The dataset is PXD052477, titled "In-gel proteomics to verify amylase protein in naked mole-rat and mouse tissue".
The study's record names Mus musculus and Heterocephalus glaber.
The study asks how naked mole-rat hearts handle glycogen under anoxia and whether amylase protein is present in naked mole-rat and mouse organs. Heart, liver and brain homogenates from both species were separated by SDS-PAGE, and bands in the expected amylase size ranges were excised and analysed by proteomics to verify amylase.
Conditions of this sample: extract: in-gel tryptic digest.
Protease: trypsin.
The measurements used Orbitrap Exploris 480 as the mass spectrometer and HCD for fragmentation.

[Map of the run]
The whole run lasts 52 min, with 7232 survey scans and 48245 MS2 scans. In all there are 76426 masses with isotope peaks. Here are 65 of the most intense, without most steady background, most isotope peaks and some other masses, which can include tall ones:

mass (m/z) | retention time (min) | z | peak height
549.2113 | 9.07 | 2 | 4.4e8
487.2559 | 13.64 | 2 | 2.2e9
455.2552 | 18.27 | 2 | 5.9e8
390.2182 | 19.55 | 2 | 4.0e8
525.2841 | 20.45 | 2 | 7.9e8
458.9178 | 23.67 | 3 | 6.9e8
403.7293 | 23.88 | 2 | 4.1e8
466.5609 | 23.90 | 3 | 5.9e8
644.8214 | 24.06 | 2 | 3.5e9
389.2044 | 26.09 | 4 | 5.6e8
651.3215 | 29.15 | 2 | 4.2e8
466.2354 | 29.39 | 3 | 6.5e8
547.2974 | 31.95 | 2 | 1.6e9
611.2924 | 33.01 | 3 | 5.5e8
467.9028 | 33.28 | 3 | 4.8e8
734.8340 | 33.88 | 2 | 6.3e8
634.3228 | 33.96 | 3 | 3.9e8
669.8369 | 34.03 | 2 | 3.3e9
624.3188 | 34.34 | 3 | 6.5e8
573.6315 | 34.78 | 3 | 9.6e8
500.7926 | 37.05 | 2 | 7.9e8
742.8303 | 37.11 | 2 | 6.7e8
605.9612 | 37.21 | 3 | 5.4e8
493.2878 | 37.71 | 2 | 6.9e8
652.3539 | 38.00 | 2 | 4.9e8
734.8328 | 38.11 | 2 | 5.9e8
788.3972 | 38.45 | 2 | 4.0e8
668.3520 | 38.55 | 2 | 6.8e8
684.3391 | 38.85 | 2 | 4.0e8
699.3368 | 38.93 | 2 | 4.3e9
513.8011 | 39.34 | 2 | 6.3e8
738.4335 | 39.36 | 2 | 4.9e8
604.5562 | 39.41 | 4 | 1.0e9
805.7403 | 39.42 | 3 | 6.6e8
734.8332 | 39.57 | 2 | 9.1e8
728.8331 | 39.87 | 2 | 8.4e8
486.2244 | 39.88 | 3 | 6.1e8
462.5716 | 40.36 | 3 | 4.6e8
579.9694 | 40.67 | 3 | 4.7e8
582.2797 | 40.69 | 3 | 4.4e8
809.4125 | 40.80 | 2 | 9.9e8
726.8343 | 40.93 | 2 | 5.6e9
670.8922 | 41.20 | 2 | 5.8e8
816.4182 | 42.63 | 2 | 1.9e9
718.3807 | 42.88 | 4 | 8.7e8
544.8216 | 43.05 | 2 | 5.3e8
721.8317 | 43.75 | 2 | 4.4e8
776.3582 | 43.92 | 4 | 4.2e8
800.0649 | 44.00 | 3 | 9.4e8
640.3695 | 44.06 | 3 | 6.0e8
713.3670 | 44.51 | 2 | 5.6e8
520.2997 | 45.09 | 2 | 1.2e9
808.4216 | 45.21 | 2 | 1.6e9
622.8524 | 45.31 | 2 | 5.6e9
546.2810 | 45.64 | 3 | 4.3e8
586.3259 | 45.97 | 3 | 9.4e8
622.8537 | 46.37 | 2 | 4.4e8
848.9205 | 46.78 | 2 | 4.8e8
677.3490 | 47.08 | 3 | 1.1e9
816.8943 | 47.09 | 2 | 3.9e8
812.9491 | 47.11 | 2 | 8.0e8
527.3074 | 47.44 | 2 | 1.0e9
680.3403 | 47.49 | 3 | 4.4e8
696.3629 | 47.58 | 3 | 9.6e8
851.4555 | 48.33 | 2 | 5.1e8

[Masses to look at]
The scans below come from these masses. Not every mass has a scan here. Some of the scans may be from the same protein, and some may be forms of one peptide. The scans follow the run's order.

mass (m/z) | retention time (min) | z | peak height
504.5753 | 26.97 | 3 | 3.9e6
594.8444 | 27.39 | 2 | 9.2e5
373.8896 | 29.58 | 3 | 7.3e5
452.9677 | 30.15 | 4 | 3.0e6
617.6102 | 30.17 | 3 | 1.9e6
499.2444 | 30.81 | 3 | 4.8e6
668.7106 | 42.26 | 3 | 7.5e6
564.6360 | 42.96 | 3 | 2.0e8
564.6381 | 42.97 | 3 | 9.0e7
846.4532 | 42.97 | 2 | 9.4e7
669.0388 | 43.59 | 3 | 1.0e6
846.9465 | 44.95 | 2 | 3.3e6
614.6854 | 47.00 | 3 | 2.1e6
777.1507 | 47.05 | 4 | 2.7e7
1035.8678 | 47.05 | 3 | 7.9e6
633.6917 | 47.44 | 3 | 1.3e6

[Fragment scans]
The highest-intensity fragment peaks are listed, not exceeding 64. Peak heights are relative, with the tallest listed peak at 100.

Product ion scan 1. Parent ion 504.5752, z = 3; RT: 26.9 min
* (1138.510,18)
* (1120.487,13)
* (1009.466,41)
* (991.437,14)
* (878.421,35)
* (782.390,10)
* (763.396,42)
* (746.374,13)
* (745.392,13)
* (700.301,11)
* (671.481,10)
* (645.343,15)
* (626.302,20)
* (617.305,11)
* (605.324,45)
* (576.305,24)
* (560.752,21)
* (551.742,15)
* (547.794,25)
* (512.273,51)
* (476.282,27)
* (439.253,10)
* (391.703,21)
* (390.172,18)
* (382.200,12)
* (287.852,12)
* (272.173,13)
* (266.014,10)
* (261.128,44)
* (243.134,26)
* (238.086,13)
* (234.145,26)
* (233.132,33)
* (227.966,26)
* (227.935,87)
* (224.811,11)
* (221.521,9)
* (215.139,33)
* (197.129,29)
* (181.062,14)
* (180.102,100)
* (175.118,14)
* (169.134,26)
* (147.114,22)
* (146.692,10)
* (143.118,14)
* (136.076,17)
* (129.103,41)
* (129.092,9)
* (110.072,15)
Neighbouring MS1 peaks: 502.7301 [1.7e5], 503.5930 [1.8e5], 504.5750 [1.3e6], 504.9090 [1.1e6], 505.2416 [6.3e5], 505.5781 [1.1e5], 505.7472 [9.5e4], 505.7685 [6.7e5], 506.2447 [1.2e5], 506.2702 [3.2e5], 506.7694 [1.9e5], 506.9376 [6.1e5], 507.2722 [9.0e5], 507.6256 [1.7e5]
Peaks accounted for: 147.114 [y1], 234.145 [y2], 476.282 [y4], 605.324 [y5], 763.396 [y7], 382.200 [y7++], 878.421 [y8], 1009.466 [y9], 1138.510 [y10], 626.302 [y11++], 261.128 [b2], 129.103 [y1-H2O], 745.392 [y7-H2O], 746.374 [y7-NH3], 991.437 [y9-H2O], 1120.487 [y10-H2O], 560.752 [y10-H2O++], 617.305 [y11-H2O++], 197.129 [b2-CH4SO], 439.253 [b4-CH4SO], 233.132 [a2], 390.172 [internal M[+15.9949]IE]
Assignment: LM[+15.9949]IEMDGTENKSK
ID confidence: 0.99
From: Alpha-enolase (Eno1, P17182, Mus musculus)

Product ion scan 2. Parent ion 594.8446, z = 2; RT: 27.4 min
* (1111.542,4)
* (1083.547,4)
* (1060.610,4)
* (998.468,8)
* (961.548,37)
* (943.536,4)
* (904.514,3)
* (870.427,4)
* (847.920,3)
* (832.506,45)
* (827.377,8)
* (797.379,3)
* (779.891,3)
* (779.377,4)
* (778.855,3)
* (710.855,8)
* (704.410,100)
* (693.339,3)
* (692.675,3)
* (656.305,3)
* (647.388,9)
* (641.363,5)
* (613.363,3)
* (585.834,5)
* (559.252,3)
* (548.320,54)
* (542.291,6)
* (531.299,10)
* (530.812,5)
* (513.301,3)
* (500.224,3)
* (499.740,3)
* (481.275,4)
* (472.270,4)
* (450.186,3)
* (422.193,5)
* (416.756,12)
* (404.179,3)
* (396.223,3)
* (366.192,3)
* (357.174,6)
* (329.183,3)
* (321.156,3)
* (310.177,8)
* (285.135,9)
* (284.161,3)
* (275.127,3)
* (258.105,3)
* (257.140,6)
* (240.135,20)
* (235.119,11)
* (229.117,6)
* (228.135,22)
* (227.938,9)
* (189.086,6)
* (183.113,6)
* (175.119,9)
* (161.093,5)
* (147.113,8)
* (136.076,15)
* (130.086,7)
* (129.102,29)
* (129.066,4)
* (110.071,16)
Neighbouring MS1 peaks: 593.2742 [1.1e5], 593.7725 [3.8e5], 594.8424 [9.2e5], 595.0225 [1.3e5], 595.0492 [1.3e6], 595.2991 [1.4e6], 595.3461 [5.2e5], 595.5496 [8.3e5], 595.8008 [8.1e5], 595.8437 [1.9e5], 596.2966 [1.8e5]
Peaks accounted for: 175.119 [y1], 548.320 [y4], 647.388 [y5], 704.410 [y6], 832.506 [y7], 416.756 [y7++], 961.548 [y8], 481.275 [y8++], 1060.610 [y9], 530.812 [y9++], 129.066 [b2], 228.135 [b3], 357.174 [b4], 542.291 [b6], 641.363 [b7], 321.156 [y2-NH3], 531.299 [y4-NH3], 943.536 [y8-H2O], 472.270 [y8-H2O++], 329.183 [a4], 613.363 [a7], 585.834 [precursor-H2O++], 229.117 [internal VE], 136.076 [Imm-Y]
Assignment: GAVEKGVPLYR
ID confidence: 0.99
From: Alpha-enolase (Eno1, P17182, Mus musculus)

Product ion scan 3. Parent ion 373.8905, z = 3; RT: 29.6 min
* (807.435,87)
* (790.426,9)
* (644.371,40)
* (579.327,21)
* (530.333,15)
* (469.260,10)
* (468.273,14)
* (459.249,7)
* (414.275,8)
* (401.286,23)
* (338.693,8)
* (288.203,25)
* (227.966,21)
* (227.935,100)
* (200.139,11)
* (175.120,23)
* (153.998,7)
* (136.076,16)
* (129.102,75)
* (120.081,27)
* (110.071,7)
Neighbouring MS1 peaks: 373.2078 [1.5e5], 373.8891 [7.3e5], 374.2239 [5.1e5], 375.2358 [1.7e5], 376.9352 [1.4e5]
Peaks accounted for: 175.120 [y1], 288.203 [y2], 401.286 [y3], 530.333 [y4], 644.371 [y5], 807.435 [y6], 468.273 [y7++], 200.139 [internal AK], 136.076 [Imm-Y]
Assignment: LAKYNQ[+0.9840]ILR
ID confidence: 0.85
Other possibilities: LAKYN[+0.9840]QILR (0.10)
The fragments leave the site open.
From: Alpha-enolase (Eno1, P17182, Mus musculus)

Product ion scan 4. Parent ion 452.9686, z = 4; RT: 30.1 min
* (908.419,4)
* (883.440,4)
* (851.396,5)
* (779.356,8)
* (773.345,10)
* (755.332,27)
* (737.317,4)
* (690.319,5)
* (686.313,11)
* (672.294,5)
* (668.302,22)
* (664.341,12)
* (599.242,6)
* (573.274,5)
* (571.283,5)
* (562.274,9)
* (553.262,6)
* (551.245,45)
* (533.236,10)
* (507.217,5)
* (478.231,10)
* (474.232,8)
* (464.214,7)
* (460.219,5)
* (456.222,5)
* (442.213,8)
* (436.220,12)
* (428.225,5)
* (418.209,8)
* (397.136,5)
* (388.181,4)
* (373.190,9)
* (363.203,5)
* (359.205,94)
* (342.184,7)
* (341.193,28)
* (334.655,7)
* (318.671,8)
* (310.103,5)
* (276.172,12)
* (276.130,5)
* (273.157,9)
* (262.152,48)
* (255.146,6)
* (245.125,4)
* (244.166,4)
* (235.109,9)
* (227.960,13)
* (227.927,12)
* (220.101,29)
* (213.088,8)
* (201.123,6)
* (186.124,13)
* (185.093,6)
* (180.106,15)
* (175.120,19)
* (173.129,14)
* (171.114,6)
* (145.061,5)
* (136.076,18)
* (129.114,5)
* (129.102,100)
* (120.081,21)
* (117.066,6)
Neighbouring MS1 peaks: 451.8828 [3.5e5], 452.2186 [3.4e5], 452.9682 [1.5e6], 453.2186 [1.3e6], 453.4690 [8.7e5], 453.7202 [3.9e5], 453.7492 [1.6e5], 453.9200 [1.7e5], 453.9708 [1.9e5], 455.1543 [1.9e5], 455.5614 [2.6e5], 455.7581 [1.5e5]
Peaks accounted for: 175.120 [y1], 262.152 [y2], 359.205 [y3], 180.106 [y3++], 474.232 [y4], 668.302 [y6], 334.655 [y6++], 755.332 [y7], 883.440 [y8], 573.274 [y10++], 145.061 [b2], 273.157 [b3], 436.220 [b4], 551.245 [b5], 276.130 [b5++], 779.356 [b7], 571.283 [b10++], 245.125 [y2-NH3], 341.193 [y3-H2O], 456.222 [y4-H2O], 737.317 [y7-H2O], 255.146 [b3-H2O], 418.209 [b4-H2O], 533.236 [b5-H2O], 908.419 [b8-H2O], 562.274 [b10-H2O++], 117.066 [a2], 185.093 [internal SP], 186.124 [internal GK], 213.088 [internal DP], 276.172 [internal FK], 310.103 [internal PD[-18.0106]D], 363.203 [internal FKS], 397.136 [internal SPD[-18.0106]D], 464.214 [internal GKYD], 478.231 [internal DFKS], 120.081 [Imm-F], 129.114 [Imm-R], 136.076 [Imm-Y]
Assignment: SGKYDLDFKSPD[-18.0106]DPSR
ID confidence: 0.55
Other possibilities: SGKYDLDFKSPDD[-18.0106]PSR (0.25); SGKYDLDFKS[-18.0106]PDDPSR (0.05)
The fragments leave the site open.
From: Alpha-enolase (Eno1, P17182, Mus musculus)

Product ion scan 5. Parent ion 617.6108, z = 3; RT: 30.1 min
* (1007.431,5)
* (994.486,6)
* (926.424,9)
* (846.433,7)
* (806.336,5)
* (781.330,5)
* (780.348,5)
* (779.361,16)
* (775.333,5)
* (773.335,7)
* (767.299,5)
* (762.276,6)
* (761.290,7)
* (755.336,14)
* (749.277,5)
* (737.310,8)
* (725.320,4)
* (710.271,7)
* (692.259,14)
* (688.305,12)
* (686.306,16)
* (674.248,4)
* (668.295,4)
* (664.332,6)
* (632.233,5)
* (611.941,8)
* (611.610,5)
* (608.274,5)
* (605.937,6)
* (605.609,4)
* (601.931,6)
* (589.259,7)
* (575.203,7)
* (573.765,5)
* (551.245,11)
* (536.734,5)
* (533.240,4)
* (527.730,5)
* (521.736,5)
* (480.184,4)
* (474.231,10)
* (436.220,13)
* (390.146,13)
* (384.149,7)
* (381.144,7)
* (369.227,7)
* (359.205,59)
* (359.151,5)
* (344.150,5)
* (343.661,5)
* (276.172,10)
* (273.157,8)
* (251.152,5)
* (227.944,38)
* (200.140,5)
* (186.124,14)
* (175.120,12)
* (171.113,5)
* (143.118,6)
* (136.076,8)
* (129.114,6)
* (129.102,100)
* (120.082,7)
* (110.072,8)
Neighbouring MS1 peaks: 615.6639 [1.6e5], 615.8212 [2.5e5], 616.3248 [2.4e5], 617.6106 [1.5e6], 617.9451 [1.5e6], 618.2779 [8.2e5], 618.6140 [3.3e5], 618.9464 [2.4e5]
Peaks accounted for: -
Assignment: unassigned

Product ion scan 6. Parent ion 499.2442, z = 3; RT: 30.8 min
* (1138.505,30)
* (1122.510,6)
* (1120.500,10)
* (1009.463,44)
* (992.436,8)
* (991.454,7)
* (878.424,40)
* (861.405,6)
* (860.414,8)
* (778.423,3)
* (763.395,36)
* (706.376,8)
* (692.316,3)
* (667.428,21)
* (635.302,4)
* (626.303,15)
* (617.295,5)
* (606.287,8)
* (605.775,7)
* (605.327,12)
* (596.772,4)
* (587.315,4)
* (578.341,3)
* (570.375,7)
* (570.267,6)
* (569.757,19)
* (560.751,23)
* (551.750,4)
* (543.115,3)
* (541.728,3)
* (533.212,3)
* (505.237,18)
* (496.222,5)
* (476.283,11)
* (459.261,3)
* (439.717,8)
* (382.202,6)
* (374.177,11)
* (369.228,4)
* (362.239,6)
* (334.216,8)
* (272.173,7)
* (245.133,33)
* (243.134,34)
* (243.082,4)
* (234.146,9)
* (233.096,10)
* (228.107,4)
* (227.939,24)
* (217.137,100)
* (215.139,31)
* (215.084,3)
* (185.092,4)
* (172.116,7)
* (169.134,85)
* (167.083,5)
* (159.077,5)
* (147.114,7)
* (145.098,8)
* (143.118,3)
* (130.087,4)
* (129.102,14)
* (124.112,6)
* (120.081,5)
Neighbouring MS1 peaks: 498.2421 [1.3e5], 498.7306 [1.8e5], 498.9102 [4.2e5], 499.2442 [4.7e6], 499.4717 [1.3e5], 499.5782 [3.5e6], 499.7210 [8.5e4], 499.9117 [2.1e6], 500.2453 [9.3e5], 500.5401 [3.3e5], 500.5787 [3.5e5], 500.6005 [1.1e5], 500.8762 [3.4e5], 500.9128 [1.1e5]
Compared with scan 1, this peptide measures about 15.99 Da lighter. The peaks in common include scan 1's y4, y5, y7, y7++, y8, y9, y10 and y11++. Shifted by that mass: scan 1's b2 to 245.133.
Peaks accounted for: 147.114 [y1], 234.146 [y2], 362.239 [y3], 476.283 [y4], 605.327 [y5], 706.376 [y6], 763.395 [y7], 382.202 [y7++], 878.424 [y8], 439.717 [y8++], 1009.463 [y9], 505.237 [y9++], 1138.505 [y10], 569.757 [y10++], 626.303 [y11++], 245.133 [b2], 129.102 [y1-H2O], 130.087 [y1-NH3], 459.261 [y4-NH3], 587.315 [y5-H2O], 860.414 [y8-H2O], 861.405 [y8-NH3], 991.454 [y9-H2O], 992.436 [y9-NH3], 1120.500 [y10-H2O], 560.751 [y10-H2O++], 617.295 [y11-H2O++], 217.137 [a2], 159.077 [internal GT], 215.139 [internal IE-CO], 243.134 [internal IE], 374.177 [internal MIE]
Assignment: LMIEMDGTENKSK
ID confidence: 0.99
From: Alpha-enolase (Eno1, P17182, Mus musculus)

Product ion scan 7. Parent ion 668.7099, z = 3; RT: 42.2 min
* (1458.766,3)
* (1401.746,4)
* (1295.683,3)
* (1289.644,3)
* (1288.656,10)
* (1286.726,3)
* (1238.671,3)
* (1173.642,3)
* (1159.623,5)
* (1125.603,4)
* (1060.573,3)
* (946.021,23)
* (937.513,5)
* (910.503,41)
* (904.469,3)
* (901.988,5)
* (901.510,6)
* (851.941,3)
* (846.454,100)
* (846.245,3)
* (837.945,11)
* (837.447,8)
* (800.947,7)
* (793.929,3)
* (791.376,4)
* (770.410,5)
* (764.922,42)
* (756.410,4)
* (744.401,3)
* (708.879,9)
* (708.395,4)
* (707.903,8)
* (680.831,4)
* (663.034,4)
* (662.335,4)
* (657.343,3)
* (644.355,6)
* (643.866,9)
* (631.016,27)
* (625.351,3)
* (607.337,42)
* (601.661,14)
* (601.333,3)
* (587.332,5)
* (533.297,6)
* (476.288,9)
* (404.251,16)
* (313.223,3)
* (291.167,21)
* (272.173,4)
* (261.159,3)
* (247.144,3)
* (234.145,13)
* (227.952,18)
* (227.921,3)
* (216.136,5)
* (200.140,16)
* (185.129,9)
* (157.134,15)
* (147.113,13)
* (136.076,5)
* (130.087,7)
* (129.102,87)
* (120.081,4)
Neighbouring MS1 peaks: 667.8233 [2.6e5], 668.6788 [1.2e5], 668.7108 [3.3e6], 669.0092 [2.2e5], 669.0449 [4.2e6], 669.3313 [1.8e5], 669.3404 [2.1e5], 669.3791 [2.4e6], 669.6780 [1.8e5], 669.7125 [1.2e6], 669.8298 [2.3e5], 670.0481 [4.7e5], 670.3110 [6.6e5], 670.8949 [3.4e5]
Peaks accounted for: 147.113 [y1], 234.145 [y2], 291.167 [y3], 404.251 [y4], 533.297 [y5], 662.335 [y6], 791.376 [y7], 904.469 [y8], 1060.573 [y9], 1173.642 [y10], 587.332 [y10++], 1286.726 [y11], 643.866 [y11++], 707.903 [y12++], 764.922 [y13++], 846.454 [y14++], 910.503 [y15++], 607.337 [y15+++], 946.021 [y16++], 631.016 [y16+++], 185.129 [b2], 313.223 [b3], 476.288 [b4], 800.947 [b13++], 129.102 [y1-H2O], 130.087 [y1-NH3], 216.136 [y2-H2O], 756.410 [y13-NH3++], 837.447 [y14-H2O++], 837.945 [y14-NH3++], 901.510 [y15-H2O++], 901.988 [y15-NH3++], 937.513 [y16-NH3++], 157.134 [a2], 663.034 [precursor-NH3+++], 200.140 [internal AK], 136.076 [Imm-Y]
Assignment: LAKYNQILRIEEELGSK
ID confidence: 0.99
From: Alpha-enolase (Eno1, P17182, Mus musculus)

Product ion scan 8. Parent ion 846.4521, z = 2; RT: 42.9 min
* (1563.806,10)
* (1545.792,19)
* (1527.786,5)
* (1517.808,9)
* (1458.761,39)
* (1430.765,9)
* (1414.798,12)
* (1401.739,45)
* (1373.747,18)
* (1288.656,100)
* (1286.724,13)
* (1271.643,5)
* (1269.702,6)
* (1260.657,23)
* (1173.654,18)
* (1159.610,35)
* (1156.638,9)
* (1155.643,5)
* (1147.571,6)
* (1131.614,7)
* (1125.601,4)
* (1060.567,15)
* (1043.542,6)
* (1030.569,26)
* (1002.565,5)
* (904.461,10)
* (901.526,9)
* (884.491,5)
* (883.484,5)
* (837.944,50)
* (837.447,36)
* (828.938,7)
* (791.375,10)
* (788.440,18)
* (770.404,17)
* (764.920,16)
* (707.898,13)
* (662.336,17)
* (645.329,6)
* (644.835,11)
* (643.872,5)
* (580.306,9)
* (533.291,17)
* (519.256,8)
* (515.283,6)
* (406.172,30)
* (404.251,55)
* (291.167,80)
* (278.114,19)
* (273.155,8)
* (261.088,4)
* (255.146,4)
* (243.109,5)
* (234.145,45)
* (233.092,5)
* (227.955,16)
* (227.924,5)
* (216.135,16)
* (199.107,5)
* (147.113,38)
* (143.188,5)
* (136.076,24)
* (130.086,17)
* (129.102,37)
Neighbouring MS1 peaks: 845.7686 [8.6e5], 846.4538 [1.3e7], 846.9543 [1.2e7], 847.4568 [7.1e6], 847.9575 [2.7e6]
Against scan 7, the neutral mass is about 312.22 Da lighter. The peaks in common include that scan's y7, y8, y9, y10, y11, y11++, y12++ and y13++. Moved by the same mass, divided by the ion's charge: that scan's b13++ to 644.835 (b10++ here).
Peaks accounted for: 147.113 [y1], 234.145 [y2], 291.167 [y3], 404.251 [y4], 533.291 [y5], 662.336 [y6], 791.375 [y7], 904.461 [y8], 1060.567 [y9], 1173.654 [y10], 1286.724 [y11], 643.872 [y11++], 1414.798 [y12], 707.898 [y12++], 764.920 [y13++], 278.114 [b2], 406.172 [b3], 519.256 [b4], 788.440 [b6], 901.526 [b7], 1030.569 [b8], 1159.610 [b9], 580.306 [b9++], 1288.656 [b10], 644.835 [b10++], 1401.739 [b11], 1458.761 [b12], 1545.792 [b13], 129.102 [y1-H2O], 130.086 [y1-NH3], 216.135 [y2-H2O], 273.155 [y3-H2O], 515.283 [y5-H2O], 1043.542 [y9-NH3], 1155.643 [y10-H2O], 1269.702 [y11-NH3], 261.088 [b2-NH3], 1527.786 [b13-H2O], 1131.614 [a9], 1260.657 [a10], 1373.747 [a11], 1430.765 [a12], 837.447 [precursor-H2O++], 837.944 [precursor-NH3++], 243.109 [internal NQ], 136.076 [Imm-Y]
Assignment: YNQILRIEEELGSK
ID confidence: 0.99
From: Alpha-enolase (Eno1, P17182, Mus musculus)

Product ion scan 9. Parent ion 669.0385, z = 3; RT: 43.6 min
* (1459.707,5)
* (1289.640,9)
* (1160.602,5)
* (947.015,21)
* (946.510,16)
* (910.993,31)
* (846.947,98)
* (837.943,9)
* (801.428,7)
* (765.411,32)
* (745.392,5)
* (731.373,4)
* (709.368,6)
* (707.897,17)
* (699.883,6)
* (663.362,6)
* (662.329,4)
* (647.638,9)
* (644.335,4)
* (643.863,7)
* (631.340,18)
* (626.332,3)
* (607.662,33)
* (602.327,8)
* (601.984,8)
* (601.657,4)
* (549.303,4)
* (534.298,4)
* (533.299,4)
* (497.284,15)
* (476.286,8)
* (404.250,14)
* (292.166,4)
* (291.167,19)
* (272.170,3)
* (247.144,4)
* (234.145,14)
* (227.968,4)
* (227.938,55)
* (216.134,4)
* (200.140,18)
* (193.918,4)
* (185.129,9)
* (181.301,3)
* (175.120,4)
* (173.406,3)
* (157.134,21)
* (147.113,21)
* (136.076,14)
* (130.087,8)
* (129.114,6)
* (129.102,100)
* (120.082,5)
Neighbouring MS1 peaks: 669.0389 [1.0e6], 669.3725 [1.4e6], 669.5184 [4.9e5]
Relative to scan 7, the neutral mass is about 0.99 Da heavier. Shared peaks include that scan's y1, y2, y3, y4, y5, y6, y11++ and y12++. Moved by the same mass, divided by the ion's charge: that scan's b13++ to 801.428, y13++ to 765.411, y14++ to 846.947, y15++ to 910.993, y15+++ to 607.662.
Peaks accounted for: 147.113 [y1], 234.145 [y2], 291.167 [y3], 404.250 [y4], 533.299 [y5], 662.329 [y6], 643.863 [y11++], 707.897 [y12++], 765.411 [y13++], 846.947 [y14++], 910.993 [y15++], 607.662 [y15+++], 946.510 [y16++], 631.340 [y16+++], 185.129 [b2], 476.286 [b4], 801.428 [b13++], 129.102 [y1-H2O], 130.087 [y1-NH3], 216.134 [y2-H2O], 837.943 [y14-H2O++], 157.134 [a2], 663.362 [precursor-NH3+++], 200.140 [internal AK], 292.166 [internal KY], 129.114 [Imm-R], 136.076 [Imm-Y], 947.015 [y16++ isotope]
Assignment: LAKYN[+0.9840]QILRIEEELGSK
ID confidence: 0.90
Other possibilities: LAKYNQ[+0.9840]ILRIEEELGSK (0.10)
The fragments leave the site open.
From: Alpha-enolase (Eno1, P17182, Mus musculus)

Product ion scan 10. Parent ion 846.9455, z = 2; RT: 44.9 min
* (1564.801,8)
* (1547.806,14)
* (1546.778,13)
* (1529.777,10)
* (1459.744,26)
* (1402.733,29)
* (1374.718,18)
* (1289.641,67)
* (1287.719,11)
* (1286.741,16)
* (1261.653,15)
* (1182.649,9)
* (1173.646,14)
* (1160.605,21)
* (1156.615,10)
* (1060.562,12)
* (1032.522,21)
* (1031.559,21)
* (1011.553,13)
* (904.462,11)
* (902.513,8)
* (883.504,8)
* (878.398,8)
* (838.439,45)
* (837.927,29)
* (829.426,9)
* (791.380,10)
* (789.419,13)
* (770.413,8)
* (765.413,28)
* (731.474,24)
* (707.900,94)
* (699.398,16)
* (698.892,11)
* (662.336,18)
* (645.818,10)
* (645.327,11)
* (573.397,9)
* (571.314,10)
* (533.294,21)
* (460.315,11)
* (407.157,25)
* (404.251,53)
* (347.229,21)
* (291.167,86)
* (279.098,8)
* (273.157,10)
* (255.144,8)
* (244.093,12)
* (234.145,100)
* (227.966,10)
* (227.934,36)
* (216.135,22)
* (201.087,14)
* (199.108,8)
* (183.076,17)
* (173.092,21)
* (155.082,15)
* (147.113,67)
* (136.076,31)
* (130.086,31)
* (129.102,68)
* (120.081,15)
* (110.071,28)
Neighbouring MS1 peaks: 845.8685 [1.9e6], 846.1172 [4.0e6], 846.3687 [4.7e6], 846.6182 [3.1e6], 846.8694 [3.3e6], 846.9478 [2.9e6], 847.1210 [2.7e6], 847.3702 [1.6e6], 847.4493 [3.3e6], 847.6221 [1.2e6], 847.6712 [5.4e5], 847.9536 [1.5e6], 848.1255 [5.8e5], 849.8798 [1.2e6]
Relative to scan 8, the neutral mass is about 0.99 Da heavier. Recurring here: that scan's y5, y6, y7, y8, y9, y10, y11 and y12++. Shifted by that mass: scan 8's b2 to 279.098, b3 to 407.157, b7 to 902.513, b8 to 1031.559, b9 to 1160.605.
Peaks accounted for: 147.113 [y1], 234.145 [y2], 291.167 [y3], 404.251 [y4], 533.294 [y5], 662.336 [y6], 791.380 [y7], 904.462 [y8], 1060.562 [y9], 1173.646 [y10], 1286.741 [y11], 707.900 [y12++], 765.413 [y13++], 279.098 [b2], 407.157 [b3], 902.513 [b7], 1031.559 [b8], 1160.605 [b9], 1289.641 [b10], 645.327 [b10++], 1402.733 [b11], 1459.744 [b12], 1546.778 [b13], 129.102 [y1-H2O], 130.086 [y1-NH3], 216.135 [y2-H2O], 273.157 [y3-H2O], 1156.615 [y10-NH3], 698.892 [y12-H2O++], 838.439 [precursor-NH3++], 244.093 [internal N[+0.9840]Q], 136.076 [Imm-Y], 699.398 [y12-H2O++ isotope]
Assignment: YN[+0.9840]QILRIEEELGSK
ID confidence: 0.99
From: Alpha-enolase (Eno1, P17182, Mus musculus)

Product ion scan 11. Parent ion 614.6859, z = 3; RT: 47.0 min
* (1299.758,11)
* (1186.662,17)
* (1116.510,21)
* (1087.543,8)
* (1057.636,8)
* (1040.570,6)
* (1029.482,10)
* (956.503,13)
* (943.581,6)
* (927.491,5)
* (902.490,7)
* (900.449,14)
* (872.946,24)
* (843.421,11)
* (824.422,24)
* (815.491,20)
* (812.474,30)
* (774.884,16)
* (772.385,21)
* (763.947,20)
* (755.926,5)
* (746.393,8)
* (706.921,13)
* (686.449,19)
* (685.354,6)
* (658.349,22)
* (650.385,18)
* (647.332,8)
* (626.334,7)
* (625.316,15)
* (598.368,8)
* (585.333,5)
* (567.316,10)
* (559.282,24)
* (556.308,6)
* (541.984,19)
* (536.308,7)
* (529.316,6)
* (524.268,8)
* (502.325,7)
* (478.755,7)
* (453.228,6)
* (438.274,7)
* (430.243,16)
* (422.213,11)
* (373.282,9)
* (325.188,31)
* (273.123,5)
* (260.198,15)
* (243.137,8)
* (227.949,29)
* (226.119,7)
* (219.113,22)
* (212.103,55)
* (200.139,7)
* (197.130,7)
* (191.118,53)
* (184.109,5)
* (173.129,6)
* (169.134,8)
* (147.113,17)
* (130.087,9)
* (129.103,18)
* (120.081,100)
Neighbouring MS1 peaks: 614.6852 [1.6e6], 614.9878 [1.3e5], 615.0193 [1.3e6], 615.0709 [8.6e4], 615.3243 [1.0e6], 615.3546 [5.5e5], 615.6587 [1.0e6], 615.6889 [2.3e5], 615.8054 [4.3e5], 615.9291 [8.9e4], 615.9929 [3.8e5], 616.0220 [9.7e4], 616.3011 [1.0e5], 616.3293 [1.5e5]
Peaks accounted for: 147.113 [y1], 260.198 [y2], 373.282 [y3], 502.325 [y4], 686.449 [y6], 815.491 [y7], 943.581 [y8], 1057.636 [y9], 529.316 [y9++], 1186.662 [y10], 1299.758 [y11], 650.385 [y11++], 706.921 [y12++], 763.947 [y13++], 812.474 [y14++], 541.984 [y14+++], 219.113 [b2], 129.103 [y1-H2O], 130.087 [y1-NH3], 585.333 [y10-NH3++], 191.118 [a2], 184.109 [internal PN-CO], 212.103 [internal PN], 243.137 [internal LE], 325.188 [internal PNI], 438.274 [internal PNIL], 567.316 [internal PNILE], 120.081 [Imm-F]
Assignment: FAPNILENKEALELLK
ID confidence: 0.99
From: Alpha-enolase (Eno1, P17182, Mus musculus)

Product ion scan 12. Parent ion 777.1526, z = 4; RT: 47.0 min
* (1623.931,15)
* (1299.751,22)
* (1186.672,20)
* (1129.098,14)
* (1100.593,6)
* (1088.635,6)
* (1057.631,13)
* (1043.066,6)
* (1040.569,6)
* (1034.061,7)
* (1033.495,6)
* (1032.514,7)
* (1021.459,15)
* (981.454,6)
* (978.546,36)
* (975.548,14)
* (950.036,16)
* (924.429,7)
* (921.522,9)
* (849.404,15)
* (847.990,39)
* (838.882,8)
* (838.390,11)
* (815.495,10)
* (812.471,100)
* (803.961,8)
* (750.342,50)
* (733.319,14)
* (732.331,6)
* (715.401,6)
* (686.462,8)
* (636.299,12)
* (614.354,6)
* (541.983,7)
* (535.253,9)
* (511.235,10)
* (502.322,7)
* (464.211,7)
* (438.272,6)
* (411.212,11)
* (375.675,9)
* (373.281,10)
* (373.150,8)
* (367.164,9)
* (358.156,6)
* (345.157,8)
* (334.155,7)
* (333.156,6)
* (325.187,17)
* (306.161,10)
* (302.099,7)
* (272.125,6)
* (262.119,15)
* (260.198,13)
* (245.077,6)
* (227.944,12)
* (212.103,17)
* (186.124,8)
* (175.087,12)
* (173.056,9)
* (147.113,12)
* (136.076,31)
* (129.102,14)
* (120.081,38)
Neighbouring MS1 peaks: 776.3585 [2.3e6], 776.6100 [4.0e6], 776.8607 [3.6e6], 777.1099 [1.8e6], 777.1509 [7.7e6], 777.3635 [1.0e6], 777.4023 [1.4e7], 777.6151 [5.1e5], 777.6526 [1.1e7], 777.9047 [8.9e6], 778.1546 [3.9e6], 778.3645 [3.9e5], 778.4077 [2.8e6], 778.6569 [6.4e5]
Against scan 11, this peptide measures about 1263.55 Da heavier. The peaks in common include scan 11's y3, y4, y7, y9, y10, y11, y14++ and y14+++.
Peaks accounted for: 147.113 [y1], 260.198 [y2], 373.281 [y3], 502.322 [y4], 815.495 [y7], 1057.631 [y9], 1186.672 [y10], 1299.751 [y11], 1623.931 [y14], 812.471 [y14++], 541.983 [y14+++], 847.990 [y15++], 921.522 [y16++], 950.036 [y17++], 978.546 [y18++], 1043.066 [y19++], 1100.593 [y20++], 1129.098 [y21++], 464.211 [b4], 535.253 [b5], 636.299 [b6], 750.342 [b7], 375.675 [b7++], 849.404 [b8], 1021.459 [b10], 511.235 [b10++], 129.102 [y1-H2O], 803.961 [y14-NH3++], 1034.061 [y19-H2O++], 732.331 [b7-H2O], 733.319 [b7-NH3], 367.164 [b7-NH3++], 173.056 [internal GD], 186.124 [internal GK], 212.103 [internal PN], 245.077 [internal DE], 262.119 [internal GGF], 272.125 [internal VGD], 302.099 [internal GDE], 325.187 [internal PNI], 333.156 [internal GGFA], 438.272 [internal PNIL], 120.081 [Imm-F], 136.076 [Imm-Y]
Assignment: YGKDATNVGDEGGFAPNILENKEALELLK
ID confidence: 0.99
From: Alpha-enolase (Eno1, P17182, Mus musculus)

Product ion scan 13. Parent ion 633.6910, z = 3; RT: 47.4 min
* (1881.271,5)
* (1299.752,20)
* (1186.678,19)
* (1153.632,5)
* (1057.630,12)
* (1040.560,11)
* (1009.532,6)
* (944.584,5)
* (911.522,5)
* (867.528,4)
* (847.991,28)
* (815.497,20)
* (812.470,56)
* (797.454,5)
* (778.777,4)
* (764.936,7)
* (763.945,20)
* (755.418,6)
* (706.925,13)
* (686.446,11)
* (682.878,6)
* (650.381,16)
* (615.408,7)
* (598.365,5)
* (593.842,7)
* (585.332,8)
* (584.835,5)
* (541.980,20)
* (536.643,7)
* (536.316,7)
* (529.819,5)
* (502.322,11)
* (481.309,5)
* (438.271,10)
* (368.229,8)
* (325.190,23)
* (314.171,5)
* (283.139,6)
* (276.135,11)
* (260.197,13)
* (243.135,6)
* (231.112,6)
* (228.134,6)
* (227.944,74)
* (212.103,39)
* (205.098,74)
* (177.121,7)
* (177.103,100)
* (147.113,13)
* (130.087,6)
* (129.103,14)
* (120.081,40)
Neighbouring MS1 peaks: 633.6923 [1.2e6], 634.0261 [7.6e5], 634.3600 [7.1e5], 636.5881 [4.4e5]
Against scan 11, the neutral mass is about 57.02 Da heavier. Shared peaks include scan 11's y9, y10, y11, y11++, y12++, y13++, y14++ and y14+++. Moved by the same mass: that scan's b2 to 276.135 (b3 here).
Peaks accounted for: 147.113 [y1], 260.197 [y2], 502.322 [y4], 615.408 [y5], 686.446 [y6], 815.497 [y7], 1057.630 [y9], 1186.678 [y10], 593.842 [y10++], 1299.752 [y11], 650.381 [y11++], 706.925 [y12++], 763.945 [y13++], 812.470 [y14++], 541.980 [y14+++], 847.991 [y15++], 205.098 [b2], 276.135 [b3], 129.103 [y1-H2O], 130.087 [y1-NH3], 584.835 [y10-H2O++], 585.332 [y10-NH3++], 177.103 [a2], 212.103 [internal PN], 228.134 [internal NI], 243.135 [internal LE], 283.139 [internal APN], 314.171 [internal EAL], 325.190 [internal PNI], 438.271 [internal PNIL], 120.081 [Imm-F]
Assignment: GFAPNILENKEALELLK
ID confidence: 0.99
From: Alpha-enolase (Eno1, P17182, Mus musculus)

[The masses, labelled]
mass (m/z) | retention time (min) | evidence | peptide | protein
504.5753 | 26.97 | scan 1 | LM[+15.9949]IEMDGTENKSK | Eno1
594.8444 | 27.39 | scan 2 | GAVEKGVPLYR | Eno1
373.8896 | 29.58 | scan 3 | LAKYNQ[+0.9840]ILR (site uncertain) | Eno1
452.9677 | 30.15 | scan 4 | SGKYDLDFKSPD[-18.0106]DPSR (site uncertain) | Eno1
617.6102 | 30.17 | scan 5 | unknown | -
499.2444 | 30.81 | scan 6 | LMIEMDGTENKSK | Eno1
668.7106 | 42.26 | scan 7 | LAKYNQILRIEEELGSK | Eno1
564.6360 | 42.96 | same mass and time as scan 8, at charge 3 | YNQILRIEEELGSK | Eno1
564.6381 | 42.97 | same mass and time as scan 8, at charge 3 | YNQILRIEEELGSK | Eno1
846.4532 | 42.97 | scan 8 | YNQILRIEEELGSK | Eno1
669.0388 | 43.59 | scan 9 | LAKYN[+0.9840]QILRIEEELGSK (site uncertain) | Eno1
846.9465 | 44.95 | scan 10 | YN[+0.9840]QILRIEEELGSK | Eno1
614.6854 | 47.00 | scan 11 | FAPNILENKEALELLK | Eno1
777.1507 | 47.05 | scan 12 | YGKDATNVGDEGGFAPNILENKEALELLK | Eno1
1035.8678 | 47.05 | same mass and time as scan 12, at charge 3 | YGKDATNVGDEGGFAPNILENKEALELLK | Eno1
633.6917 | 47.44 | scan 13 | GFAPNILENKEALELLK | Eno1

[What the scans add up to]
- Scans 1, 2, 3, 4, 6, 7, 8, 9, 10, 11, 12 and 13: 9 peptides of Alpha-enolase (Eno1, P17182, Mus musculus). These scans cover residues 93-105, 122-132, 200-228, 254-269 and 404-420 of its 434 residues.